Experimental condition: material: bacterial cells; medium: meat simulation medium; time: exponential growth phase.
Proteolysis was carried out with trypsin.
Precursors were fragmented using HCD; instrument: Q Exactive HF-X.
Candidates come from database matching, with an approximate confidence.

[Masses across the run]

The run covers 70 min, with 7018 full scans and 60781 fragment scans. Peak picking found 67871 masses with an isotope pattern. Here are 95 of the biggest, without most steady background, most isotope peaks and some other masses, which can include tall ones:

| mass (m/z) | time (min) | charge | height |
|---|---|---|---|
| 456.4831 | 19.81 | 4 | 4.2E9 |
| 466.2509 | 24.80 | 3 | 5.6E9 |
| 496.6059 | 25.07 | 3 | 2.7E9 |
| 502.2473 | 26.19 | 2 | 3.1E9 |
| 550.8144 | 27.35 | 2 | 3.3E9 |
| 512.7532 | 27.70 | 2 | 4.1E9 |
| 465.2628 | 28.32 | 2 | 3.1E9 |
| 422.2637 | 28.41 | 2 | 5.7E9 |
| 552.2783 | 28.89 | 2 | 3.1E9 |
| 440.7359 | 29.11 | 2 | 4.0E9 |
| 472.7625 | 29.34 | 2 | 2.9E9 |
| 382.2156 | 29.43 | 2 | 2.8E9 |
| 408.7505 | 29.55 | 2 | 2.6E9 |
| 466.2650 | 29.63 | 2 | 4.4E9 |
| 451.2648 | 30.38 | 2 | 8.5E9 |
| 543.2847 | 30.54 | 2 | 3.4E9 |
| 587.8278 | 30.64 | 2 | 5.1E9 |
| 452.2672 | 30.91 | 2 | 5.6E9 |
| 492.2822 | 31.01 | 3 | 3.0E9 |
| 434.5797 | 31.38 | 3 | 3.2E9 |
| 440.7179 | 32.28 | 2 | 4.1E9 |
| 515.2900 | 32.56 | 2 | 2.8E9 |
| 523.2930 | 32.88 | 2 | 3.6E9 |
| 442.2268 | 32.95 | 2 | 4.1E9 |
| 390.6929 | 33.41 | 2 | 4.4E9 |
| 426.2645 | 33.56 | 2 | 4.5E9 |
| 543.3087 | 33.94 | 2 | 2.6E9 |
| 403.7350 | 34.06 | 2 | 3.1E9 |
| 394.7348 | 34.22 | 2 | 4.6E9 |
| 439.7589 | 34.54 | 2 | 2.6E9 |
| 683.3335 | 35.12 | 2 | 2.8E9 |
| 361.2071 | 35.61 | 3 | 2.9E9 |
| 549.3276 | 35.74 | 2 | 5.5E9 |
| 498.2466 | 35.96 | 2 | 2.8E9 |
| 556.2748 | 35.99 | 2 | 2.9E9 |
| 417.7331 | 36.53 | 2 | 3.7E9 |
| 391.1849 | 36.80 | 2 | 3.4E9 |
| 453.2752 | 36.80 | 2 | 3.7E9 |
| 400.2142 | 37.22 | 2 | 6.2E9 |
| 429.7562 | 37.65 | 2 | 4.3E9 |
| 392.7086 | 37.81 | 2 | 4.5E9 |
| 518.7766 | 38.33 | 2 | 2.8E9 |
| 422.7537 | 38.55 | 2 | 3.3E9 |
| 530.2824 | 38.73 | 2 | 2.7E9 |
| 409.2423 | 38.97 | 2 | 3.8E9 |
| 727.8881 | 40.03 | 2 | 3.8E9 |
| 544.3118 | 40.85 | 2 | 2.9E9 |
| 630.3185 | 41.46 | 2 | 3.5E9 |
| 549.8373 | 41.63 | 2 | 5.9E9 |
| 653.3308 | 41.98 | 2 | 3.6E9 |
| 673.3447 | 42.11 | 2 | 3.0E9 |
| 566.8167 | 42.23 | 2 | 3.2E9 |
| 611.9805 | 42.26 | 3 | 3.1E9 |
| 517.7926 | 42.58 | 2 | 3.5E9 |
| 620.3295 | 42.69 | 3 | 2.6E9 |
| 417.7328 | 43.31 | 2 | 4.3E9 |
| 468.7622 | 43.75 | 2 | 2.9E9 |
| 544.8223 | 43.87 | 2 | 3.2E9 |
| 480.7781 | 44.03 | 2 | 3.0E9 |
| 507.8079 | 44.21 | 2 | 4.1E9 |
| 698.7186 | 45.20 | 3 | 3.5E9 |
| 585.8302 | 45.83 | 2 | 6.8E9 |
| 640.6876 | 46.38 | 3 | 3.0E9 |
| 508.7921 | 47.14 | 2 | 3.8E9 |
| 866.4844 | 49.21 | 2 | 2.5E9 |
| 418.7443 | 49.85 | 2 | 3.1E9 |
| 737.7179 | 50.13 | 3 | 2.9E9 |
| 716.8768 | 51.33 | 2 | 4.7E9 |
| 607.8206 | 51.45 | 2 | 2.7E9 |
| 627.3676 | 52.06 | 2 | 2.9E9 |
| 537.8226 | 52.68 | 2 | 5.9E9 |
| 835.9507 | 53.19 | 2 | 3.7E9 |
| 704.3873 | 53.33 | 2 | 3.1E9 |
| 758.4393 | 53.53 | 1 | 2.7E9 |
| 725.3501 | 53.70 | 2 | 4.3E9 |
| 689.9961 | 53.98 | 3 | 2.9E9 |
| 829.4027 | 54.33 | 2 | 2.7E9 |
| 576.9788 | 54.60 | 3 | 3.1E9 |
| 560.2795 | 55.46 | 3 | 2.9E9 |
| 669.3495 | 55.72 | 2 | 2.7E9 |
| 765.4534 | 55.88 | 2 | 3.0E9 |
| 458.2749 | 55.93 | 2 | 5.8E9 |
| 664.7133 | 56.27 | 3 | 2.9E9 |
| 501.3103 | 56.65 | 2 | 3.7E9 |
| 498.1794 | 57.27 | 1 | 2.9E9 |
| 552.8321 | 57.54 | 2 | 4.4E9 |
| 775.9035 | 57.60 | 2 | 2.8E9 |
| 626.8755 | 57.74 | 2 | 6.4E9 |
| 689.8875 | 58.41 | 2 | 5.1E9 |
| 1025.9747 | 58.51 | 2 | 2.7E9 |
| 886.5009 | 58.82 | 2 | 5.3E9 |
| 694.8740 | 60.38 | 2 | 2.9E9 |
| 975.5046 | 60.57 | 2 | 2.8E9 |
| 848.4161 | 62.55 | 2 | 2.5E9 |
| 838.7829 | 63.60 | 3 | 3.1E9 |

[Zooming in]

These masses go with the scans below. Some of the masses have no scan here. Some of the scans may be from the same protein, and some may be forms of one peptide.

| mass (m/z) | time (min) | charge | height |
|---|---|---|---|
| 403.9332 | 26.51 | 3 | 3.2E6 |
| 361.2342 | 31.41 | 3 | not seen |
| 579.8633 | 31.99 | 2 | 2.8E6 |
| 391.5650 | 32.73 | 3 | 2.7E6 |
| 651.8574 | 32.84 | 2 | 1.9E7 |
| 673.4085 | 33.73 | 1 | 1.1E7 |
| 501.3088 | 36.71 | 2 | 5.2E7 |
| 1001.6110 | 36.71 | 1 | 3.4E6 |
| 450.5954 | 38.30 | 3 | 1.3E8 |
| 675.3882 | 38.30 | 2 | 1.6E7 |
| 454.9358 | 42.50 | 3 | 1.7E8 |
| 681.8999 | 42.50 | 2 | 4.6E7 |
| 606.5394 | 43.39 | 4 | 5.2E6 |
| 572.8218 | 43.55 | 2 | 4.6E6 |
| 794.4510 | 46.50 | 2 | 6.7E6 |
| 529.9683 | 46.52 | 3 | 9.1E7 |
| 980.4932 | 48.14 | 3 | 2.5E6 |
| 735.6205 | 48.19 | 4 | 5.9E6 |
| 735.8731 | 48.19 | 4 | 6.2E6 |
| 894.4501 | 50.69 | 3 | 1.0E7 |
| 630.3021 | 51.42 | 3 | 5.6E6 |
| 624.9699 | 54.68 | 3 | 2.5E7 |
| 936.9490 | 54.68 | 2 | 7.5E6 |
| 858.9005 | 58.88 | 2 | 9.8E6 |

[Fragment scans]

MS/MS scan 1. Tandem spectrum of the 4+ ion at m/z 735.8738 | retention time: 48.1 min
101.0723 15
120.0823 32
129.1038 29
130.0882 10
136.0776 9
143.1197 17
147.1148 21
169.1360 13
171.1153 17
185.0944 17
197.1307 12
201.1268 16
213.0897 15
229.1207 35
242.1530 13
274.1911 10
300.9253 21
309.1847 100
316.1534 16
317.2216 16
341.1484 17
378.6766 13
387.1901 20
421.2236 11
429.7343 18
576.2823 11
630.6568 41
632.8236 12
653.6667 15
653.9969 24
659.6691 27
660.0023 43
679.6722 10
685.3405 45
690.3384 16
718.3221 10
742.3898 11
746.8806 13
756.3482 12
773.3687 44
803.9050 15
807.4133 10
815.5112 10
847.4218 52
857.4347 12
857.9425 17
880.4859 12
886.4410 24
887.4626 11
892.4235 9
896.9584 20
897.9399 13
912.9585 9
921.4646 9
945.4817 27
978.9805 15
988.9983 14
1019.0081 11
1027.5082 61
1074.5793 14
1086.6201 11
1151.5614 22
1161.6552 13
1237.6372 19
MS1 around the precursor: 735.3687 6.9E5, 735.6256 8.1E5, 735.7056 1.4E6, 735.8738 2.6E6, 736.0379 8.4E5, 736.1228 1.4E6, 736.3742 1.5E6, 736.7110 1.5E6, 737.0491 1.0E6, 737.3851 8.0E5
Annotated peaks:
* 147.1148 = y1 +K
* 880.4859 = y8
* 1237.6372 = y11 +YGH
* 742.3898 = y13 2+ +FV
* 857.4347 = y15 2+ +TE
* 921.4646 = y16 2+ +Q
* 978.9805 = y17 2+ +D
* 1027.5082 = y18 2+ +P
* 685.3405 = y18 3+
* 773.3687 = b6
* 387.1901 = b6 2+
* 129.1038 = y1-H2O
* 130.0882 = y1-NH3
* 912.9585 = y16-NH3 2+
* 756.3482 = b6-NH3
* 378.6766 = b6-NH3 2+
* 316.1534 = int SVE
* 341.1484 = int PDQ
* 101.0723 = immonium Q
* 120.0823 = immonium F
* 136.0776 = immonium Y
* 857.9425 = y15 2+ iso1
Matches:
#1 MKQEQQIPDQTEFVYGHYASVEALK via the M+1 peak (prob. 90%)

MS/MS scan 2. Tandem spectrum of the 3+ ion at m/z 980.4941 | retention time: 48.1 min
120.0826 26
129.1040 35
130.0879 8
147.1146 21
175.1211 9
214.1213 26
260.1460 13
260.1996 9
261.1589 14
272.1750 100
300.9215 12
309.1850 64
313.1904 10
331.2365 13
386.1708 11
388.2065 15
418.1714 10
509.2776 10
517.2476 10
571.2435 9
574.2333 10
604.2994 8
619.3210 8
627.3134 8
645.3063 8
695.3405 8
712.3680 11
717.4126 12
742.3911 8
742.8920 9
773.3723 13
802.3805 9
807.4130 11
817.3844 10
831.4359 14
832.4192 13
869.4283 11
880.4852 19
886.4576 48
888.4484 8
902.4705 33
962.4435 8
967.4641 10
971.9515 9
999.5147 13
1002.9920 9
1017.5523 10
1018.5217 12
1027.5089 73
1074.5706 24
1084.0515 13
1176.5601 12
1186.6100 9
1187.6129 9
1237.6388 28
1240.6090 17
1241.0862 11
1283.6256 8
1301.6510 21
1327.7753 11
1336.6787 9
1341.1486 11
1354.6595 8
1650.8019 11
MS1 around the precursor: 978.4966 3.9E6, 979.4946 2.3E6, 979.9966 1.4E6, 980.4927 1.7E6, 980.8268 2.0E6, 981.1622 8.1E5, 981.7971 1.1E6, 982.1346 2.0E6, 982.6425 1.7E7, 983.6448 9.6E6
Annotated peaks:
* 147.1146 = y1 +K
* 260.1996 = y2 +L
* 331.2365 = y3 +A
* 717.4126 = y7
* 880.4852 = y8 +Y
* 1017.5523 = y9 +H
* 509.2776 = y9 2+
* 1074.5706 = y10 +G
* 1237.6388 = y11 +Y
* 619.3210 = y11 2+
* 742.3911 = y13 2+ +FV
* 1027.5089 = y18 2+
* 1084.0515 = y19 2+ +I
* 260.1460 = b2 +MK
* 388.2065 = b3 +Q
* 517.2476 = b4 +E
* 645.3063 = b5 +Q
* 773.3723 = b6 +Q
* 886.4576 = b7 +I
* 802.3805 = b13 2+
* 1240.6090 = b21 2+
* 129.1040 = y1-H2O
* 130.0879 = y1-NH3
* 869.4283 = b7-NH3
* 386.1708 = int QEQ
* 571.2435 = int PDQTE
* 120.0826 = immonium F
* 742.8920 = y13 2+ iso1
Matches:
#1 MKQEQQIPDQTEFVYGHYASVEALK (prob. 99%)

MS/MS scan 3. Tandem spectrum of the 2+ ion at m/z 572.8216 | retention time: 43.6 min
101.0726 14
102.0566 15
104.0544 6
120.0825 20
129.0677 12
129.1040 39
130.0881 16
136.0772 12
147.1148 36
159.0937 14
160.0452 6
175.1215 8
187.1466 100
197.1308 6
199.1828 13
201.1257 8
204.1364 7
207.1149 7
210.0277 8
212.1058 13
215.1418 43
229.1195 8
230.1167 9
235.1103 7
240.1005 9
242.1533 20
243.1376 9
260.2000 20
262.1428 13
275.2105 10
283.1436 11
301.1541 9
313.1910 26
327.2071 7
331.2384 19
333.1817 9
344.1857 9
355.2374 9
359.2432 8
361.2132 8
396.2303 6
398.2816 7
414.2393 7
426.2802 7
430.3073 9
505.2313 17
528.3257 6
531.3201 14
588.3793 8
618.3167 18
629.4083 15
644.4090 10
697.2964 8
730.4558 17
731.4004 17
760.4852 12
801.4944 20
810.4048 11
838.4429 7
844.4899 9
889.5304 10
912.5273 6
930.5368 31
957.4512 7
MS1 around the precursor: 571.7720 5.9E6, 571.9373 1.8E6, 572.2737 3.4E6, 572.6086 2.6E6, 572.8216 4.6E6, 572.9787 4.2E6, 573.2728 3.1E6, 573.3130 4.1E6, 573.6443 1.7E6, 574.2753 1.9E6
Annotated peaks:
* 147.1148 = y1 +K
* 204.1364 = y2 +G
* 333.1817 = y3 +E
* 505.2313 = y5 +GN(deam)
* 618.3167 = y6 +I
* 731.4004 = y7 +I
* 844.4899 = y8 +L
* 129.0677 = b2 +GA
* 230.1167 = b3 +T
* 301.1541 = b4 +A
* 414.2393 = b5 +L
* 129.1040 = y1-H2O
* 130.0881 = y1-NH3
* 212.1058 = b3-H2O
* 283.1436 = b4-H2O
* 396.2303 = b5-H2O
* 101.0726 = a2
* 102.0566 = immonium E
Matches:
#1 GATALIIGN(deam)EGK (prob. 95%)

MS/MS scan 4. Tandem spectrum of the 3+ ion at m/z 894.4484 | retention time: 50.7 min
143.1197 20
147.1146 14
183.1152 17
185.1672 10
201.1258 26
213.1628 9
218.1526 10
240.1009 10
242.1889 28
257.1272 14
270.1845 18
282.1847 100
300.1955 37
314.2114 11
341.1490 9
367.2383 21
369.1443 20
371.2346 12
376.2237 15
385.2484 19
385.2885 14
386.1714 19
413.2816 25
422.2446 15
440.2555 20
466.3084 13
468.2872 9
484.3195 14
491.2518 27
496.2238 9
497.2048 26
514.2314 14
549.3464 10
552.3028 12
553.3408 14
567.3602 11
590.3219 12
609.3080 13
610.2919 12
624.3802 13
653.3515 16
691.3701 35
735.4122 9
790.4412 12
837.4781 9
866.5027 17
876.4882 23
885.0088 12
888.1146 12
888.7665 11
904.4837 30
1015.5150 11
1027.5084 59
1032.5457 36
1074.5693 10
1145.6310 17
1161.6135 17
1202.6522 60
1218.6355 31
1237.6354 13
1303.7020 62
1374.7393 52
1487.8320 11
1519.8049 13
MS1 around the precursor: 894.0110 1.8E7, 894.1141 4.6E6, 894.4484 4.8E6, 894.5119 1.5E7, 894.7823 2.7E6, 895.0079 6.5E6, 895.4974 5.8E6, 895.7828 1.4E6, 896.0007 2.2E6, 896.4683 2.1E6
Annotated peaks:
* 147.1146 = y1 +K
* 1074.5693 = y10
* 1237.6354 = y11 +Y
* 1027.5084 = y18 2+
* 386.1714 = b3 +QEQ
* 514.2314 = b4 +Q
* 242.1889 = y2-H2O
* 314.2114 = y3-NH3
* 240.1009 = b2-H2O
* 369.1443 = b3-NH3
* 496.2238 = b4-H2O
* 497.2048 = b4-NH3
* 609.3080 = b5-H2O
* 610.2919 = b5-NH3
* 888.1146 = precursor-H2O 3+
Matches:
#1 QEQQIPDQTEFVYGHYASVEALK via the M+1 peak (prob. 90%)

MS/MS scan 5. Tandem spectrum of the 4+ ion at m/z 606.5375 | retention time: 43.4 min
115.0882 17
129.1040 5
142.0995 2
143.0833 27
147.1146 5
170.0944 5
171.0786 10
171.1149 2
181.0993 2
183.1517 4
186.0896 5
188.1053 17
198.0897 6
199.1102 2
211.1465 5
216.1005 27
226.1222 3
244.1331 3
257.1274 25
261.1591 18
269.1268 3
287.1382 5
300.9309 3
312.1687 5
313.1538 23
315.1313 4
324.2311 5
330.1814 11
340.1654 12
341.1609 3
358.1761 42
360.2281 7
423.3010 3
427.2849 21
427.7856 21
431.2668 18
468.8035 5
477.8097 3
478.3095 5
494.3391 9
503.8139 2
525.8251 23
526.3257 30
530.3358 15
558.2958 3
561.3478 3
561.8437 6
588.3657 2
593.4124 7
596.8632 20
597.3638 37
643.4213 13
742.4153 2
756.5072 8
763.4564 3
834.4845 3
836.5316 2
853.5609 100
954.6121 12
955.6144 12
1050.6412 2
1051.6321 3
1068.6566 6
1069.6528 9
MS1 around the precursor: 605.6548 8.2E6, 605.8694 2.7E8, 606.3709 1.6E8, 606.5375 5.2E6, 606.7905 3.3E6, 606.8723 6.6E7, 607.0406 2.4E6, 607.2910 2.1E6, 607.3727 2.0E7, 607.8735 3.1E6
Annotated peaks: no ion series assigned
Matches: no confident match

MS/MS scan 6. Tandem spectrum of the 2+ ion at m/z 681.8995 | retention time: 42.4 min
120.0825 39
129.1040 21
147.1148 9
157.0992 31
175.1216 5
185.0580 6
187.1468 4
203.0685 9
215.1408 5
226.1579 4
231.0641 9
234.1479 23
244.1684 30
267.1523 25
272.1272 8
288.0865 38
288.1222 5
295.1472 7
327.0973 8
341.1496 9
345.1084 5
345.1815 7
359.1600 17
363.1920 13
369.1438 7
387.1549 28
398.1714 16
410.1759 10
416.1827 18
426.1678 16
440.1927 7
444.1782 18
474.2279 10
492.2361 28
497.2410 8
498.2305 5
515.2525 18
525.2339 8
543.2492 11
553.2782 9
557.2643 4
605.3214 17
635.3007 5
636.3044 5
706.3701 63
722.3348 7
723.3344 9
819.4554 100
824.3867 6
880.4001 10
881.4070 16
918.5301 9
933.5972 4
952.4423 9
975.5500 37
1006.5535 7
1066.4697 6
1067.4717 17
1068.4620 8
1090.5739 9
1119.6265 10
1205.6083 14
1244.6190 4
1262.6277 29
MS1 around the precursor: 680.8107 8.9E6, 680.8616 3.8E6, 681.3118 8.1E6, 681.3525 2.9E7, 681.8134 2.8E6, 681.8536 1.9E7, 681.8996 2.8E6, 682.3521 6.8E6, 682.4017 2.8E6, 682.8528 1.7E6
Annotated peaks:
* 147.1148 = y1 +K
* 244.1684 = y2 +P
* 933.5972 = y9
* 288.1222 = b3 +TAD
* 359.1600 = b4 +A
* 1119.6265 = b12
* 129.1040 = y1-H2O
* 226.1579 = y2-H2O
* 341.1496 = b4-H2O
Matches:
#1 TADAAGVHGIIIPK (prob. 90%)
Looks chimeric with: FFDAGTSGGMSGAR (2+, m/z 680.80): y1 175.1216, b2 295.1472, b3 410.1759, y7 635.3007, y8 722.3348, y10 880.4001, y12 1066.4697

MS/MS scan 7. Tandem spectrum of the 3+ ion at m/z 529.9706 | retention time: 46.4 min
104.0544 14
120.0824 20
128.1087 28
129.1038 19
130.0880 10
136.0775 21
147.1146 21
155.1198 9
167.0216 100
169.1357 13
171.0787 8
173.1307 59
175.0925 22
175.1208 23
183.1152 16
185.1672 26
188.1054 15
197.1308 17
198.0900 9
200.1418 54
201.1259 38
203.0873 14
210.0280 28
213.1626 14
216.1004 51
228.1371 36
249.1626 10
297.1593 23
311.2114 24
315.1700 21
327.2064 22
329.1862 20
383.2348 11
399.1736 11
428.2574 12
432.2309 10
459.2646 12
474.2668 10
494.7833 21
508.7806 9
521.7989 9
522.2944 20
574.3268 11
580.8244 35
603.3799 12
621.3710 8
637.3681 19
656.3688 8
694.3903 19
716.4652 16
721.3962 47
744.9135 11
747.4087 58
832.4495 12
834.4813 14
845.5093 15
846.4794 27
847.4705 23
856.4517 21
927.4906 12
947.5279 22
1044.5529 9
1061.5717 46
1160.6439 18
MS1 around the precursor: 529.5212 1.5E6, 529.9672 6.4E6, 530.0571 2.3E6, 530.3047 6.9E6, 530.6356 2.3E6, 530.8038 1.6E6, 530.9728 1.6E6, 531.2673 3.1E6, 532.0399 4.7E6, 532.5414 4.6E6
Annotated peaks:
* 175.1208 = y1 +R
* 747.4087 = y6
* 846.4794 = y7 +V
* 947.5279 = y8 +T
* 474.2668 = y8 2+
* 1061.5717 = y9 +N
* 1160.6439 = y10 +V
* 580.8244 = y10 2+
* 637.3681 = y11 2+ +L
* 694.3903 = y12 2+ +N
* 744.9135 = y13 2+ +T
* 201.1259 = b2 +VT
* 315.1700 = b3 +N
* 428.2574 = b4 +L
* 1044.5529 = y9-NH3
* 183.1152 = b2-H2O
* 297.1593 = b3-H2O
* 173.1307 = a2
* 327.2064 = int NLV
* 329.1862 = int TNL
Matches:
#1 VTNLVNTVSELKDR (prob. 99%)

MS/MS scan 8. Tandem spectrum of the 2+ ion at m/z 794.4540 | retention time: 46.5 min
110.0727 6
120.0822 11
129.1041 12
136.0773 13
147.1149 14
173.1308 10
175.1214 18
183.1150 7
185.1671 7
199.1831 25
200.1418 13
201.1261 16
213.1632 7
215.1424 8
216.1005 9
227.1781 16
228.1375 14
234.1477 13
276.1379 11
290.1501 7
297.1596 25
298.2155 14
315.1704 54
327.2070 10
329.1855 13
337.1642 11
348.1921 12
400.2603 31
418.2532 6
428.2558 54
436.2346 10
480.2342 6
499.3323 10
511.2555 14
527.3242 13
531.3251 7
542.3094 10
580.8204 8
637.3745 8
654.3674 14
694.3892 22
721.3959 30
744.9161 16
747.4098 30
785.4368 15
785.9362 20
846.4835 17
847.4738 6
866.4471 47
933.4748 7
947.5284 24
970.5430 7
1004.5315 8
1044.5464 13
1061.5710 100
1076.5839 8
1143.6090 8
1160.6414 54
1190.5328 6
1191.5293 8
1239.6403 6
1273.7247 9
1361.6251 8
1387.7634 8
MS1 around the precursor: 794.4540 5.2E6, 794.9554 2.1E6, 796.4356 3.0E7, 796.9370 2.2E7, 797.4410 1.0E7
Same neutral mass as scan 7, at another charge and at about the same time. The peaks in common include that scan's y6, y7, y8, y9, y10, y10 2+, y12 2+ and y13 2+.
Annotated peaks:
* 175.1214 = y1 +R
* 290.1501 = y2 +D
* 747.4098 = y6
* 846.4835 = y7 +V
* 947.5284 = y8 +T
* 1061.5710 = y9 +N
* 1160.6414 = y10 +V
* 580.8204 = y10 2+
* 1273.7247 = y11 +L
* 1387.7634 = y12 +N
* 694.3892 = y12 2+
* 744.9161 = y13 2+ +T
* 201.1261 = b2 +VT
* 315.1704 = b3 +N
* 428.2558 = b4 +L
* 527.3242 = b5 +V
* 1044.5464 = y9-NH3
* 1143.6090 = y10-NH3
* 183.1150 = b2-H2O
* 297.1596 = b3-H2O
* 173.1308 = a2
* 400.2603 = a4
* 499.3323 = a5
* 785.4368 = precursor-H2O 2+
* 785.9362 = precursor-NH3 2+
* 185.1671 = int LV-CO
* 200.1418 = int NL-CO
* 213.1632 = int LV
* 216.1005 = int TN
* 228.1375 = int NL
* 327.2070 = int NLV
* 329.1855 = int TNL
Matches:
#1 VTNLVNTVSELKDR (prob. 90%)

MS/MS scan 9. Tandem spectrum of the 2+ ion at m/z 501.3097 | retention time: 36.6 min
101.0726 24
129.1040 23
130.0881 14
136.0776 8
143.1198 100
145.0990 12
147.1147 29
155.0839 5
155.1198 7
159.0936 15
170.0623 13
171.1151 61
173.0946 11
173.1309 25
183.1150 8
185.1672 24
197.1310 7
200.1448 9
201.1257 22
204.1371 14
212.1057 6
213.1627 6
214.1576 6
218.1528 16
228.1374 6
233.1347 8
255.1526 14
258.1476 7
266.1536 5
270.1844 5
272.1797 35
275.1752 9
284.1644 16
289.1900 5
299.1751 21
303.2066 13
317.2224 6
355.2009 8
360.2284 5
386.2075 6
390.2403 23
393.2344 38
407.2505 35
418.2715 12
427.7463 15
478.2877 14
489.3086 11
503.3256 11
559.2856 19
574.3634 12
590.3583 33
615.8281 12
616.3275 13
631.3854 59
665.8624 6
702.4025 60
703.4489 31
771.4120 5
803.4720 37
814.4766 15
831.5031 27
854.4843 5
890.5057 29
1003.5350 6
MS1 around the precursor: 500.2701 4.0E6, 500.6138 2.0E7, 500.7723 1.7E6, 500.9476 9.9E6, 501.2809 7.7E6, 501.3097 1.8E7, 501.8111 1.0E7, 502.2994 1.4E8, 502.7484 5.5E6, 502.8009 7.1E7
Annotated peaks:
* 147.1147 = y1 +K
* 218.1528 = y2 +A
* 317.2224 = y3 +V
* 418.2715 = y4 +T
* 489.3086 = y5 +A
* 590.3583 = y6 +T
* 703.4489 = y7 +L
* 831.5031 = y8 +Q
* 171.1151 = b2 +AV
* 299.1751 = b3 +Q
* 129.1040 = y1-H2O
* 130.0881 = y1-NH3
* 201.1257 = y2-NH3
* 814.4766 = y8-NH3
* 407.2505 = y8-H2O 2+
* 143.1198 = a2
* 101.0726 = immonium Q
Matches:
#1 AVQLTATVAK (prob. 99%)
Looks chimeric with: LSTAGAISVGK (2+, m/z 502.30): y2 204.1371, y3 303.2066, y4 390.2403, y5 503.3256, y6 574.3634, y7 631.3854, y9 803.4720, y10 890.5057

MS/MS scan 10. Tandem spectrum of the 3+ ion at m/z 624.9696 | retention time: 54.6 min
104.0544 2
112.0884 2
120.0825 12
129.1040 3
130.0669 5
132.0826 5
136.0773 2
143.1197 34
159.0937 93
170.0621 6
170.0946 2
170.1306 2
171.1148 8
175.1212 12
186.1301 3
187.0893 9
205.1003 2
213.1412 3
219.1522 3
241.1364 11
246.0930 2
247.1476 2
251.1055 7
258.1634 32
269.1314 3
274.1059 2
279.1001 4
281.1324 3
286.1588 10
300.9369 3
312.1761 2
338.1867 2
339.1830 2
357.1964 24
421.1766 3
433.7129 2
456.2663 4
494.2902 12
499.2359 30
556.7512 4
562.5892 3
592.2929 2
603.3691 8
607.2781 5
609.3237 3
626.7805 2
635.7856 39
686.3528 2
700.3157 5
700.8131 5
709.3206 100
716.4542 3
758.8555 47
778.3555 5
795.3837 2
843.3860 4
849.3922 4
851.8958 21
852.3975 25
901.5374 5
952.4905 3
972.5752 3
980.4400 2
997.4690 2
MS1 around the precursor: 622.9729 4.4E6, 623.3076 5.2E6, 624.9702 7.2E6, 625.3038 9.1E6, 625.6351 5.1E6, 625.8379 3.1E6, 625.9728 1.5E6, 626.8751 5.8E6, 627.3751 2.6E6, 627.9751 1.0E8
Annotated peaks:
* 175.1212 = y1 +R
* 494.2902 = y3 +YR
* 609.3237 = y4 +D
* 795.3837 = y6 +GE
* 433.7129 = y7 2+ +A
* 997.4690 = y8 +M
* 499.2359 = y8 2+
* 556.7512 = y9 2+ +D
* 607.2781 = y10 2+ +T
* 635.7856 = y11 2+ +G
* 709.3206 = y12 2+ +F
* 758.8555 = y13 2+ +V
* 851.8958 = y14 2+ +W
* 171.1148 = b2 +GI
* 357.1964 = b3 +W
* 456.2663 = b4 +V
* 592.2929 = y4-NH3
* 778.3555 = y6-NH3
* 849.3922 = y7-NH3
* 980.4400 = y8-NH3
* 626.7805 = y11-H2O 2+
* 700.3157 = y12-H2O 2+
* 700.8131 = y12-NH3 2+
* 843.3860 = y14-NH3 2+
* 339.1830 = b3-H2O
* 143.1197 = a2
* 205.1003 = int FG
* 219.1522 = int VF-CO
* 247.1476 = int VF
* 251.1055 = int DY-CO
* 258.1634 = int WV-CO
* 274.1059 = int GTD
* 279.1001 = int DY
* 286.1588 = int WV
* 421.1766 = int FGTD
* 104.0544 = immonium M
* 112.0884 = immonium R-NH3
* 120.0825 = immonium F
* 136.0773 = immonium Y
* 159.0937 = immonium W
* 852.3975 = y14 2+ iso1
Matches:
#1 GIWVFGTDMAGEDYRR (prob. 99%)

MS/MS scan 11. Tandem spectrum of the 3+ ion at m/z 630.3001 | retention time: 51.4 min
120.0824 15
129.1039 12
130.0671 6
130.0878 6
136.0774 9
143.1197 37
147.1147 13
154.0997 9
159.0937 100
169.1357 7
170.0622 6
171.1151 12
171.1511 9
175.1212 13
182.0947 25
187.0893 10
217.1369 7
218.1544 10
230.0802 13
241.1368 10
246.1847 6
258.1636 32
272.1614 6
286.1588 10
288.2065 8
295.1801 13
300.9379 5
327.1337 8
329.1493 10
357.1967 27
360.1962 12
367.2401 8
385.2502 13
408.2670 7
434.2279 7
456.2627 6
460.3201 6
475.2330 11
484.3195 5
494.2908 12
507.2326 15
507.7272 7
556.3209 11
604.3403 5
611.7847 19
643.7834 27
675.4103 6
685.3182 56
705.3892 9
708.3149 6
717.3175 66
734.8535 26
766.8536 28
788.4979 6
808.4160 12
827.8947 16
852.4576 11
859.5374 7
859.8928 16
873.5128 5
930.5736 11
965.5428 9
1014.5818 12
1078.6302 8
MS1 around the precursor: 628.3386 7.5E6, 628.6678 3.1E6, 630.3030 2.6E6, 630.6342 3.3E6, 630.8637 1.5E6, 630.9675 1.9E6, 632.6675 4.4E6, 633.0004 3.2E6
Relative to scan 10, this peptide measures about 15.99 Da heavier. Shared peaks include that scan's b2, b3, b4, y1 and y3. Moved by the same mass, divided by the ion's charge: that scan's y8 2+ to 507.2326, y11 2+ to 643.7834, y12 2+ to 717.3175, y13 2+ to 766.8536, y14 2+ to 859.8928.
Annotated peaks:
* 175.1212 = y1 +R
* 494.2908 = y3 +YR
* 507.2326 = y8 2+
* 643.7834 = y11 2+ +GTD
* 717.3175 = y12 2+ +F
* 766.8536 = y13 2+ +V
* 859.8928 = y14 2+ +W
* 171.1151 = b2 +GI
* 357.1967 = b3 +W
* 456.2627 = b4 +V
* 475.2330 = y8-CH4SO 2+
* 611.7847 = y11-CH4SO 2+
* 685.3182 = y12-CH4SO 2+
* 708.3149 = y12-H2O 2+
* 734.8535 = y13-CH4SO 2+
* 827.8947 = y14-CH4SO 2+
* 143.1197 = a2
* 258.1636 = int WV-CO
* 286.1588 = int WV
* 120.0824 = immonium F
* 136.0774 = immonium Y
* 159.0937 = immonium W
Matches:
#1 GIWVFGTDM(ox)AGEDYRR (prob. 90%)

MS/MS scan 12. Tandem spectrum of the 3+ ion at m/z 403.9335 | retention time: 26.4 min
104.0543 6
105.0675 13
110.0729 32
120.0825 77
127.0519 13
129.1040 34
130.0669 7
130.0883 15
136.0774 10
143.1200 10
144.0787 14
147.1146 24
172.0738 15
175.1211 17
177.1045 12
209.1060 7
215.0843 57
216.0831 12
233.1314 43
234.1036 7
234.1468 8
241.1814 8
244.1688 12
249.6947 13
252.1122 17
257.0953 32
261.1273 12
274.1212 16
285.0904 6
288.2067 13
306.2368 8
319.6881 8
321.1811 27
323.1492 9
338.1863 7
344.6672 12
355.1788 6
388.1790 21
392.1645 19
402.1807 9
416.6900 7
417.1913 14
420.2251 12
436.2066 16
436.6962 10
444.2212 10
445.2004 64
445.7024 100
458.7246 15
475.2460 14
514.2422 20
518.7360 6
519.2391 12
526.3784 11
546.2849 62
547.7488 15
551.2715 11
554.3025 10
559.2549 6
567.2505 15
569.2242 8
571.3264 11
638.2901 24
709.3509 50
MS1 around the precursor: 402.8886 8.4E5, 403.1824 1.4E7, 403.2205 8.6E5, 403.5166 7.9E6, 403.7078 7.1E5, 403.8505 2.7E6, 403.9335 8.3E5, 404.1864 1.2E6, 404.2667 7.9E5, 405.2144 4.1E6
Annotated peaks:
* 147.1146 = y1 +K
* 244.1688 = y2 +P
* 571.3264 = y5 +QQA
* 129.1040 = b2 2+ +KK
* 526.3784 = b5 +GLV
* 130.0883 = y1-NH3
* 554.3025 = y5-NH3
Matches:
#1 KKGLVIQQAPK (prob. 90%)
Looks chimeric with: NGFGGHAMDSSK (3+, m/z 403.18): b2 172.0738, y2 234.1468, y3 321.1811, y4 436.2066, y5 567.2505, y6 638.2901

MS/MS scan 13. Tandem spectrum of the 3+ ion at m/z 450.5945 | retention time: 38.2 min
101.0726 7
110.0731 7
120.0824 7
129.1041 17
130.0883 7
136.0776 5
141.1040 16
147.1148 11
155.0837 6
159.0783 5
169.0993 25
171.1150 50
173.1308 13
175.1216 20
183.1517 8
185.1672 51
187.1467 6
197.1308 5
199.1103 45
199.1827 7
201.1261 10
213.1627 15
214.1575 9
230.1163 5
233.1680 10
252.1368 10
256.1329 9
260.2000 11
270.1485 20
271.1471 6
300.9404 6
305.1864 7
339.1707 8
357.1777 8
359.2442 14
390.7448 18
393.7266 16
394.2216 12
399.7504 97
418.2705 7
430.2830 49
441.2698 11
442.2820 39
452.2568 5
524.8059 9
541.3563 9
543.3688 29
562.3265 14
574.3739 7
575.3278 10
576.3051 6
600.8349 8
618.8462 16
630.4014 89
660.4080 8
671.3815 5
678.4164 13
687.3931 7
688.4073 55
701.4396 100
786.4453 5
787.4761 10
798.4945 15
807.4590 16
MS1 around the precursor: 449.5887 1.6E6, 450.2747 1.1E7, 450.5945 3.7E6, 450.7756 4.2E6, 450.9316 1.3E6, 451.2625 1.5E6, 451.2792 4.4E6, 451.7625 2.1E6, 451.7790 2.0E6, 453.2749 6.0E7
Annotated peaks:
* 175.1216 = y1 +R
* 442.2820 = y4 +PVA
* 541.3563 = y5 +V
* 678.4164 = y6 +H
* 807.4590 = y7 +E
* 524.8059 = y10 2+ +GAI
* 575.3278 = y11 2+ +T
* 618.8462 = y12 2+ +S
* 201.1261 = b2 +IS
* 173.1308 = a2
* 110.0731 = immonium H
Matches:
#1 ISTGAIEHVPVAR (prob. 90%)
Looks chimeric with: LVNGVLGTK (2+, m/z 450.79): y1 147.1148, b2 213.1627, y3 305.1864, y4 418.2705, y7 688.4073, y8 787.4761

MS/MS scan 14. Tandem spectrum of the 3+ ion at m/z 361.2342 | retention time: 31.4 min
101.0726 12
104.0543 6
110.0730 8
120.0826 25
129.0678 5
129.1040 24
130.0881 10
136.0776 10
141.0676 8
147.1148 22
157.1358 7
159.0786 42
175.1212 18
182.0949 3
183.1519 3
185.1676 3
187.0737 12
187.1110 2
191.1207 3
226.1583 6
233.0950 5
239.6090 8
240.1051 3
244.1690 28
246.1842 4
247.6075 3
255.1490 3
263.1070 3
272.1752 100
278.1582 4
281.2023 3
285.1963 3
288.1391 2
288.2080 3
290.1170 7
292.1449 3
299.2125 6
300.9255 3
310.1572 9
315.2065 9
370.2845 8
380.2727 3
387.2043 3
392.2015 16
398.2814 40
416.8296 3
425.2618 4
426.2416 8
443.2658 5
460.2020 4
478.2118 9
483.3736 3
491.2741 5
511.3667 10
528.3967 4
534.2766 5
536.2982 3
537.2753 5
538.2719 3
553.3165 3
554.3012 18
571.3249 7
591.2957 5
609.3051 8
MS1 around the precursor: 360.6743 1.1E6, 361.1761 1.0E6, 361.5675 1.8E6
Compared with scan 12, this peptide measures about 128.10 Da lighter. The peaks in common include that scan's y1, y2 and y5. Moved by the same mass: that scan's b5 to 398.2814 (b4 here).
Annotated peaks:
* 147.1148 = y1 +K
* 244.1690 = y2 +P
* 315.2065 = y3 +A
* 443.2658 = y4 +Q
* 571.3249 = y5 +Q
* 299.2125 = b3 +KGL
* 398.2814 = b4 +V
* 511.3667 = b5 +I
* 129.1040 = y1-H2O
* 130.0881 = y1-NH3
* 226.1583 = y2-H2O
* 426.2416 = y4-NH3
* 554.3012 = y5-NH3
* 281.2023 = b3-H2O
* 380.2727 = b4-H2O
* 370.2845 = a4
* 483.3736 = a5
* 101.0726 = immonium Q
Matches:
#1 KGLVIQQAPK (prob. 99%)

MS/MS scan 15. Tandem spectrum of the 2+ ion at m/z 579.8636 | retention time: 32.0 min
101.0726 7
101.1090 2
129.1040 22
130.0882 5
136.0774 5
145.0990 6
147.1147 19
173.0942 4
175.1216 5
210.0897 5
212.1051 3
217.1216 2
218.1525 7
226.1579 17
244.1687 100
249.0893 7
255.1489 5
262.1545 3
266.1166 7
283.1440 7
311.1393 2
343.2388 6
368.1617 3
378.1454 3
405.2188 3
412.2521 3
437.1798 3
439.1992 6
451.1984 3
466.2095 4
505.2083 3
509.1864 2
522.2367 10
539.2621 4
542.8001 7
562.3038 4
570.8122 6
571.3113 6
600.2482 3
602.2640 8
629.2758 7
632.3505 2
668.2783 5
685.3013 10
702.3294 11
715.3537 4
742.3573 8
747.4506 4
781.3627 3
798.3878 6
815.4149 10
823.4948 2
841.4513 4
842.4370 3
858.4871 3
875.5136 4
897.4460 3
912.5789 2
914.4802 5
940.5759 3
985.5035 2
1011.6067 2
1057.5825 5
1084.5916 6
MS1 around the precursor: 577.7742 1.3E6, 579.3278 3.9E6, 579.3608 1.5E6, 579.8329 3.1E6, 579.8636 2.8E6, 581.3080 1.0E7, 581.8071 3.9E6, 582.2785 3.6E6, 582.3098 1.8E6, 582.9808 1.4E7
Annotated peaks: no ion series assigned
Matches: no confident match

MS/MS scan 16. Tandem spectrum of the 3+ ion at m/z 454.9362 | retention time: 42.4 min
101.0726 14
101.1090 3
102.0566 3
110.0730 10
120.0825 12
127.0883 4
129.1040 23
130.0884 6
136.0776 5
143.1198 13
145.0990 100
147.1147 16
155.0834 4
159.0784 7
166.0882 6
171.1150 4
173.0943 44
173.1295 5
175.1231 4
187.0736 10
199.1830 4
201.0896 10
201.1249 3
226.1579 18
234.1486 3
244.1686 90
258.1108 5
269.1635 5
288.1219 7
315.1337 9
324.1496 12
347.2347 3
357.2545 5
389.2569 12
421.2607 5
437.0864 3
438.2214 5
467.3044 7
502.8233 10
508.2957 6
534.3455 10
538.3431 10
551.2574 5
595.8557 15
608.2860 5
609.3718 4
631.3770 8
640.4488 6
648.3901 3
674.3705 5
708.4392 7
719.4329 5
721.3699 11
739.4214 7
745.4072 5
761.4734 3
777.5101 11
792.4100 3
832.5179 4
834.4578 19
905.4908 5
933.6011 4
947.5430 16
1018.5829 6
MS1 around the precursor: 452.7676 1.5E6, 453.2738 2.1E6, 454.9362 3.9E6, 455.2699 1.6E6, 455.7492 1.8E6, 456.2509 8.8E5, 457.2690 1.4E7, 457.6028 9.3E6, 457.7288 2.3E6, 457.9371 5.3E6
Same neutral mass as scan 6, at another charge and at about the same time. Shared peaks include that scan's b3, y1, y2 and y9.
Annotated peaks:
* 147.1147 = y1 +K
* 244.1686 = y2 +P
* 357.2545 = y3 +I
* 640.4488 = y6 +GII
* 777.5101 = y7 +H
* 389.2569 = y7 2+
* 933.6011 = y9 +GV
* 467.3044 = y9 2+
* 502.8233 = y10 2+ +A
* 538.3431 = y11 2+ +A
* 595.8557 = y12 2+ +D
* 631.3770 = y13 2+ +A
* 173.0943 = b2 +TA
* 288.1219 = b3 +D
* 129.1040 = y1-H2O
* 130.0884 = y1-NH3
* 226.1579 = y2-H2O
* 155.0834 = b2-H2O
* 145.0990 = a2
* 143.1198 = int GI-CO
* 159.0784 = int AD-CO
* 171.1150 = int GI
* 187.0736 = int AD
* 258.1108 = int ADA
* 315.1337 = int DAAG
* 421.2607 = int HGII
* 101.1090 = immonium K
* 110.0730 = immonium H
Matches:
#1 TADAAGVHGIIIPK (prob. 99%)

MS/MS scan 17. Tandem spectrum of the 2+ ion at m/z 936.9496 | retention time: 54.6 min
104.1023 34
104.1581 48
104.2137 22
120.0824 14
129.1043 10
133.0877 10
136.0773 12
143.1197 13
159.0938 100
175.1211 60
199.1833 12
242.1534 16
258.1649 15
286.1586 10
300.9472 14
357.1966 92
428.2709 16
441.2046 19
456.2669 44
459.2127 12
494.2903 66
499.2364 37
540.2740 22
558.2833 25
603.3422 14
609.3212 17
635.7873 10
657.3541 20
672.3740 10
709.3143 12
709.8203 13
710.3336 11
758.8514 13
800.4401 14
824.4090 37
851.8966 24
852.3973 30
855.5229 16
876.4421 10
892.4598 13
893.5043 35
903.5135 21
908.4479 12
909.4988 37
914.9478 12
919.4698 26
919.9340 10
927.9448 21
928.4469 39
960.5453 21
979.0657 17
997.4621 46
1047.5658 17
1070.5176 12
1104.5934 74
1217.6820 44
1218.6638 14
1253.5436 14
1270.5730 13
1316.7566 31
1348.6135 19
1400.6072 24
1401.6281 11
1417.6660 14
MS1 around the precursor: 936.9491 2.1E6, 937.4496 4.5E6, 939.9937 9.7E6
The same neutral mass as scan 10, at another charge and at about the same time. Shared peaks include that scan's y3, y4, y8, y8 2+, y11 2+, y12 2+, y13 2+ and y14 2+.
Annotated peaks:
* 175.1211 = y1 +R
* 494.2903 = y3 +YR
* 609.3212 = y4 +D
* 997.4621 = y8
* 499.2364 = y8 2+
* 1270.5730 = y11 +GTD
* 635.7873 = y11 2+
* 709.3143 = y12 2+ +F
* 758.8514 = y13 2+ +V
* 851.8966 = y14 2+ +W
* 908.4479 = y15 2+ +I
* 357.1966 = b3 +GIW
* 456.2669 = b4 +V
* 603.3422 = b5 +F
* 876.4421 = b8 +GTD
* 1253.5436 = y11-NH3
* 1400.6072 = y12-NH3
* 143.1197 = a2
* 428.2709 = a4
* 927.9448 = precursor-H2O 2+
* 928.4469 = precursor-NH3 2+
* 258.1649 = int WV-CO
* 286.1586 = int WV
* 120.0824 = immonium F
* 136.0773 = immonium Y
* 159.0938 = immonium W
* 709.8203 = y12 2+ iso1
* 852.3973 = y14 2+ iso1
Matches:
#1 GIWVFGTDMAGEDYRR (prob. 99%)

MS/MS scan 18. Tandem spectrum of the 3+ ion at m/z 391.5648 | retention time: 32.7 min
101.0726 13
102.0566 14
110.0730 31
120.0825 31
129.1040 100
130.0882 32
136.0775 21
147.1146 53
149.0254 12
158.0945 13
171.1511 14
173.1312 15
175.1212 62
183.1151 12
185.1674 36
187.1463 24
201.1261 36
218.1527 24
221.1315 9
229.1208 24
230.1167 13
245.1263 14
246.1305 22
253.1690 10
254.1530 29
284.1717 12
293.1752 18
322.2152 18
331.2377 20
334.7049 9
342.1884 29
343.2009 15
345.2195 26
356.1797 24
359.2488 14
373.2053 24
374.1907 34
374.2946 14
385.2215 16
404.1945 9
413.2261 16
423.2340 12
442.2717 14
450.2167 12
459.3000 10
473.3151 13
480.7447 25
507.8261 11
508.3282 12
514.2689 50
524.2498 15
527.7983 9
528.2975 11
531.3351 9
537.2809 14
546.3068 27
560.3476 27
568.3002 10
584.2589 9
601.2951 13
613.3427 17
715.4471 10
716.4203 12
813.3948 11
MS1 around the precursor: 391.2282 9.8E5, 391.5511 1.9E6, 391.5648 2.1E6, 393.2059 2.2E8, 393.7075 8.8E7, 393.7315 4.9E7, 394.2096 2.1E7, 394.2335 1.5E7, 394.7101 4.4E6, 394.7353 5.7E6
Annotated peaks:
* 147.1146 = y1 +K
* 218.1527 = y2 +A
* 331.2377 = y3 +L
* 459.3000 = y4 +Q
* 560.3476 = y5 +T
* 385.2215 = b3 +IRN(deam)
* 514.2689 = b4 +E
* 613.3427 = b5 +V
* 129.1040 = y1-H2O
* 130.0882 = y1-NH3
* 201.1261 = y2-NH3
* 442.2717 = y4-NH3
* 253.1690 = b2-NH3
* 343.2009 = int TQL
* 101.0726 = immonium Q
* 102.0566 = immonium E
Matches:
#1 IRN(deam)EVTQLAK (prob. 98%)

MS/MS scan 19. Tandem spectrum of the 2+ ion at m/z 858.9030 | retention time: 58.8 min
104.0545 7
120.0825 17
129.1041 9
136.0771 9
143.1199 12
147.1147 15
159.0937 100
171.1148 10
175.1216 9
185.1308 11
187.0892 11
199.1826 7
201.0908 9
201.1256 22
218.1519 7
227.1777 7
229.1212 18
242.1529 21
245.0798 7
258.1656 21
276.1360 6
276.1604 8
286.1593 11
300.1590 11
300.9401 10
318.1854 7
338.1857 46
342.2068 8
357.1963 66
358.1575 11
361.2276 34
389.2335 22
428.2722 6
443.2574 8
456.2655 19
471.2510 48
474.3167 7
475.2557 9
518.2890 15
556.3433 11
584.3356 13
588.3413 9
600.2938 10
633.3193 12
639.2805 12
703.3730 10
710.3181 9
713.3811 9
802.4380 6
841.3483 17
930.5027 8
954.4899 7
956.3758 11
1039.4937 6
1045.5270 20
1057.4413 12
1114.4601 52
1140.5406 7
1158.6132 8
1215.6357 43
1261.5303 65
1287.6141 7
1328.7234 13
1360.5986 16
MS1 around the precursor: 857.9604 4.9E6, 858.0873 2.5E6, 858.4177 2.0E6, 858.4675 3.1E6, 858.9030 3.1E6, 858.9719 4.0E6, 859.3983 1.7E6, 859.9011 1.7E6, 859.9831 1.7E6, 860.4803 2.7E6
Compared with scan 17, this peptide measures about 156.09 Da lighter. Recurring here: that scan's b3, b4 and y1. Moved by the same mass: scan 17's y11 to 1114.4601 (y10 here).
Annotated peaks:
* 175.1216 = y1 +R
* 338.1857 = y2 +Y
* 639.2805 = y5 +GED
* 710.3181 = y6 +A
* 1057.4413 = y9 +TDM
* 1114.4601 = y10 +G
* 1261.5303 = y11 +F
* 1360.5986 = y12 +V
* 171.1148 = b2 +GI
* 357.1963 = b3 +W
* 456.2655 = b4 +V
* 143.1199 = a2
* 428.2722 = a4
* 245.0798 = int ED
* 286.1593 = int WV
* 104.0545 = immonium M
* 120.0825 = immonium F
* 136.0771 = immonium Y
* 159.0937 = immonium W
Matches:
#1 GIWVFGTDMAGEDYR (prob. 99%)
Looks chimeric with: LAGFIGLDQVDIQEAK (2+, m/z 858.97): y1 147.1147, b2 185.1308, y2 218.1519, b3 242.1529, y4 475.2557, y5 588.3413, y6 703.3730, y7 802.4380, y8 930.5027, y9 1045.5270, y10 1158.6132, y11 1215.6357, y12 1328.7234

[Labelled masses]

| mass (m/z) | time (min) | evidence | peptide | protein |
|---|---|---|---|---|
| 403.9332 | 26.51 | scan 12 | KKGLVIQQAPK | rlmB |
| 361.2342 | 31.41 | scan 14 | KGLVIQQAPK | rlmB |
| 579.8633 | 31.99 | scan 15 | no label | - |
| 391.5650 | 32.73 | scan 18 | IRN(deam)EVTQLAK | rlmB |
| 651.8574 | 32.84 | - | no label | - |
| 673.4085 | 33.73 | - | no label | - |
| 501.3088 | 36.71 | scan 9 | AVQLTATVAK | rlmB |
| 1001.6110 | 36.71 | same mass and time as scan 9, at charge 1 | AVQLTATVAK | rlmB |
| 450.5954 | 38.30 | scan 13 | ISTGAIEHVPVAR | rlmB |
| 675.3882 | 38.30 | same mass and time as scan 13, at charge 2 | ISTGAIEHVPVAR | rlmB |
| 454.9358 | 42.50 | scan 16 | TADAAGVHGIIIPK | rlmB |
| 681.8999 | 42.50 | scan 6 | TADAAGVHGIIIPK | rlmB |
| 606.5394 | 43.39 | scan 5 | no label | - |
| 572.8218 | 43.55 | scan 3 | GATALIIGN(deam)EGK | rlmB |
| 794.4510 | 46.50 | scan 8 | VTNLVNTVSELKDR | rlmB |
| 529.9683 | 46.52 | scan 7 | VTNLVNTVSELKDR | rlmB |
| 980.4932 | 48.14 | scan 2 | MKQEQQIPDQTEFVYGHYASVEALK | rlmB |
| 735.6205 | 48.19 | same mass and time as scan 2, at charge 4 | MKQEQQIPDQTEFVYGHYASVEALK | rlmB |
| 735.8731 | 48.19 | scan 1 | MKQEQQIPDQTEFVYGHYASVEALK via the M+1 peak | rlmB |
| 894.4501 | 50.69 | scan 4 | QEQQIPDQTEFVYGHYASVEALK via the M+1 peak | rlmB |
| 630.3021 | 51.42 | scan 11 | GIWVFGTDM(ox)AGEDYRR | rlmB |
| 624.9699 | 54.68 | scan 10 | GIWVFGTDMAGEDYRR | rlmB |
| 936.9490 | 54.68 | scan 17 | GIWVFGTDMAGEDYRR | rlmB |
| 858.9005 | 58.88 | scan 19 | GIWVFGTDMAGEDYR | rlmB |

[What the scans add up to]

- Scans 1, 2, 3, 4, 6, 7, 8, 9, 10, 11, 12, 13, 14, 16, 17, 18 and 19: 12 peptides of 23S rRNA (Guanosine(2251)-2'-O)-methyltransferase RlmB (rlmB, A0AB35G0M8). These scans cover residues 1-25, 43-63, 124-137, 140-192 and 197-208 of its 253 residues.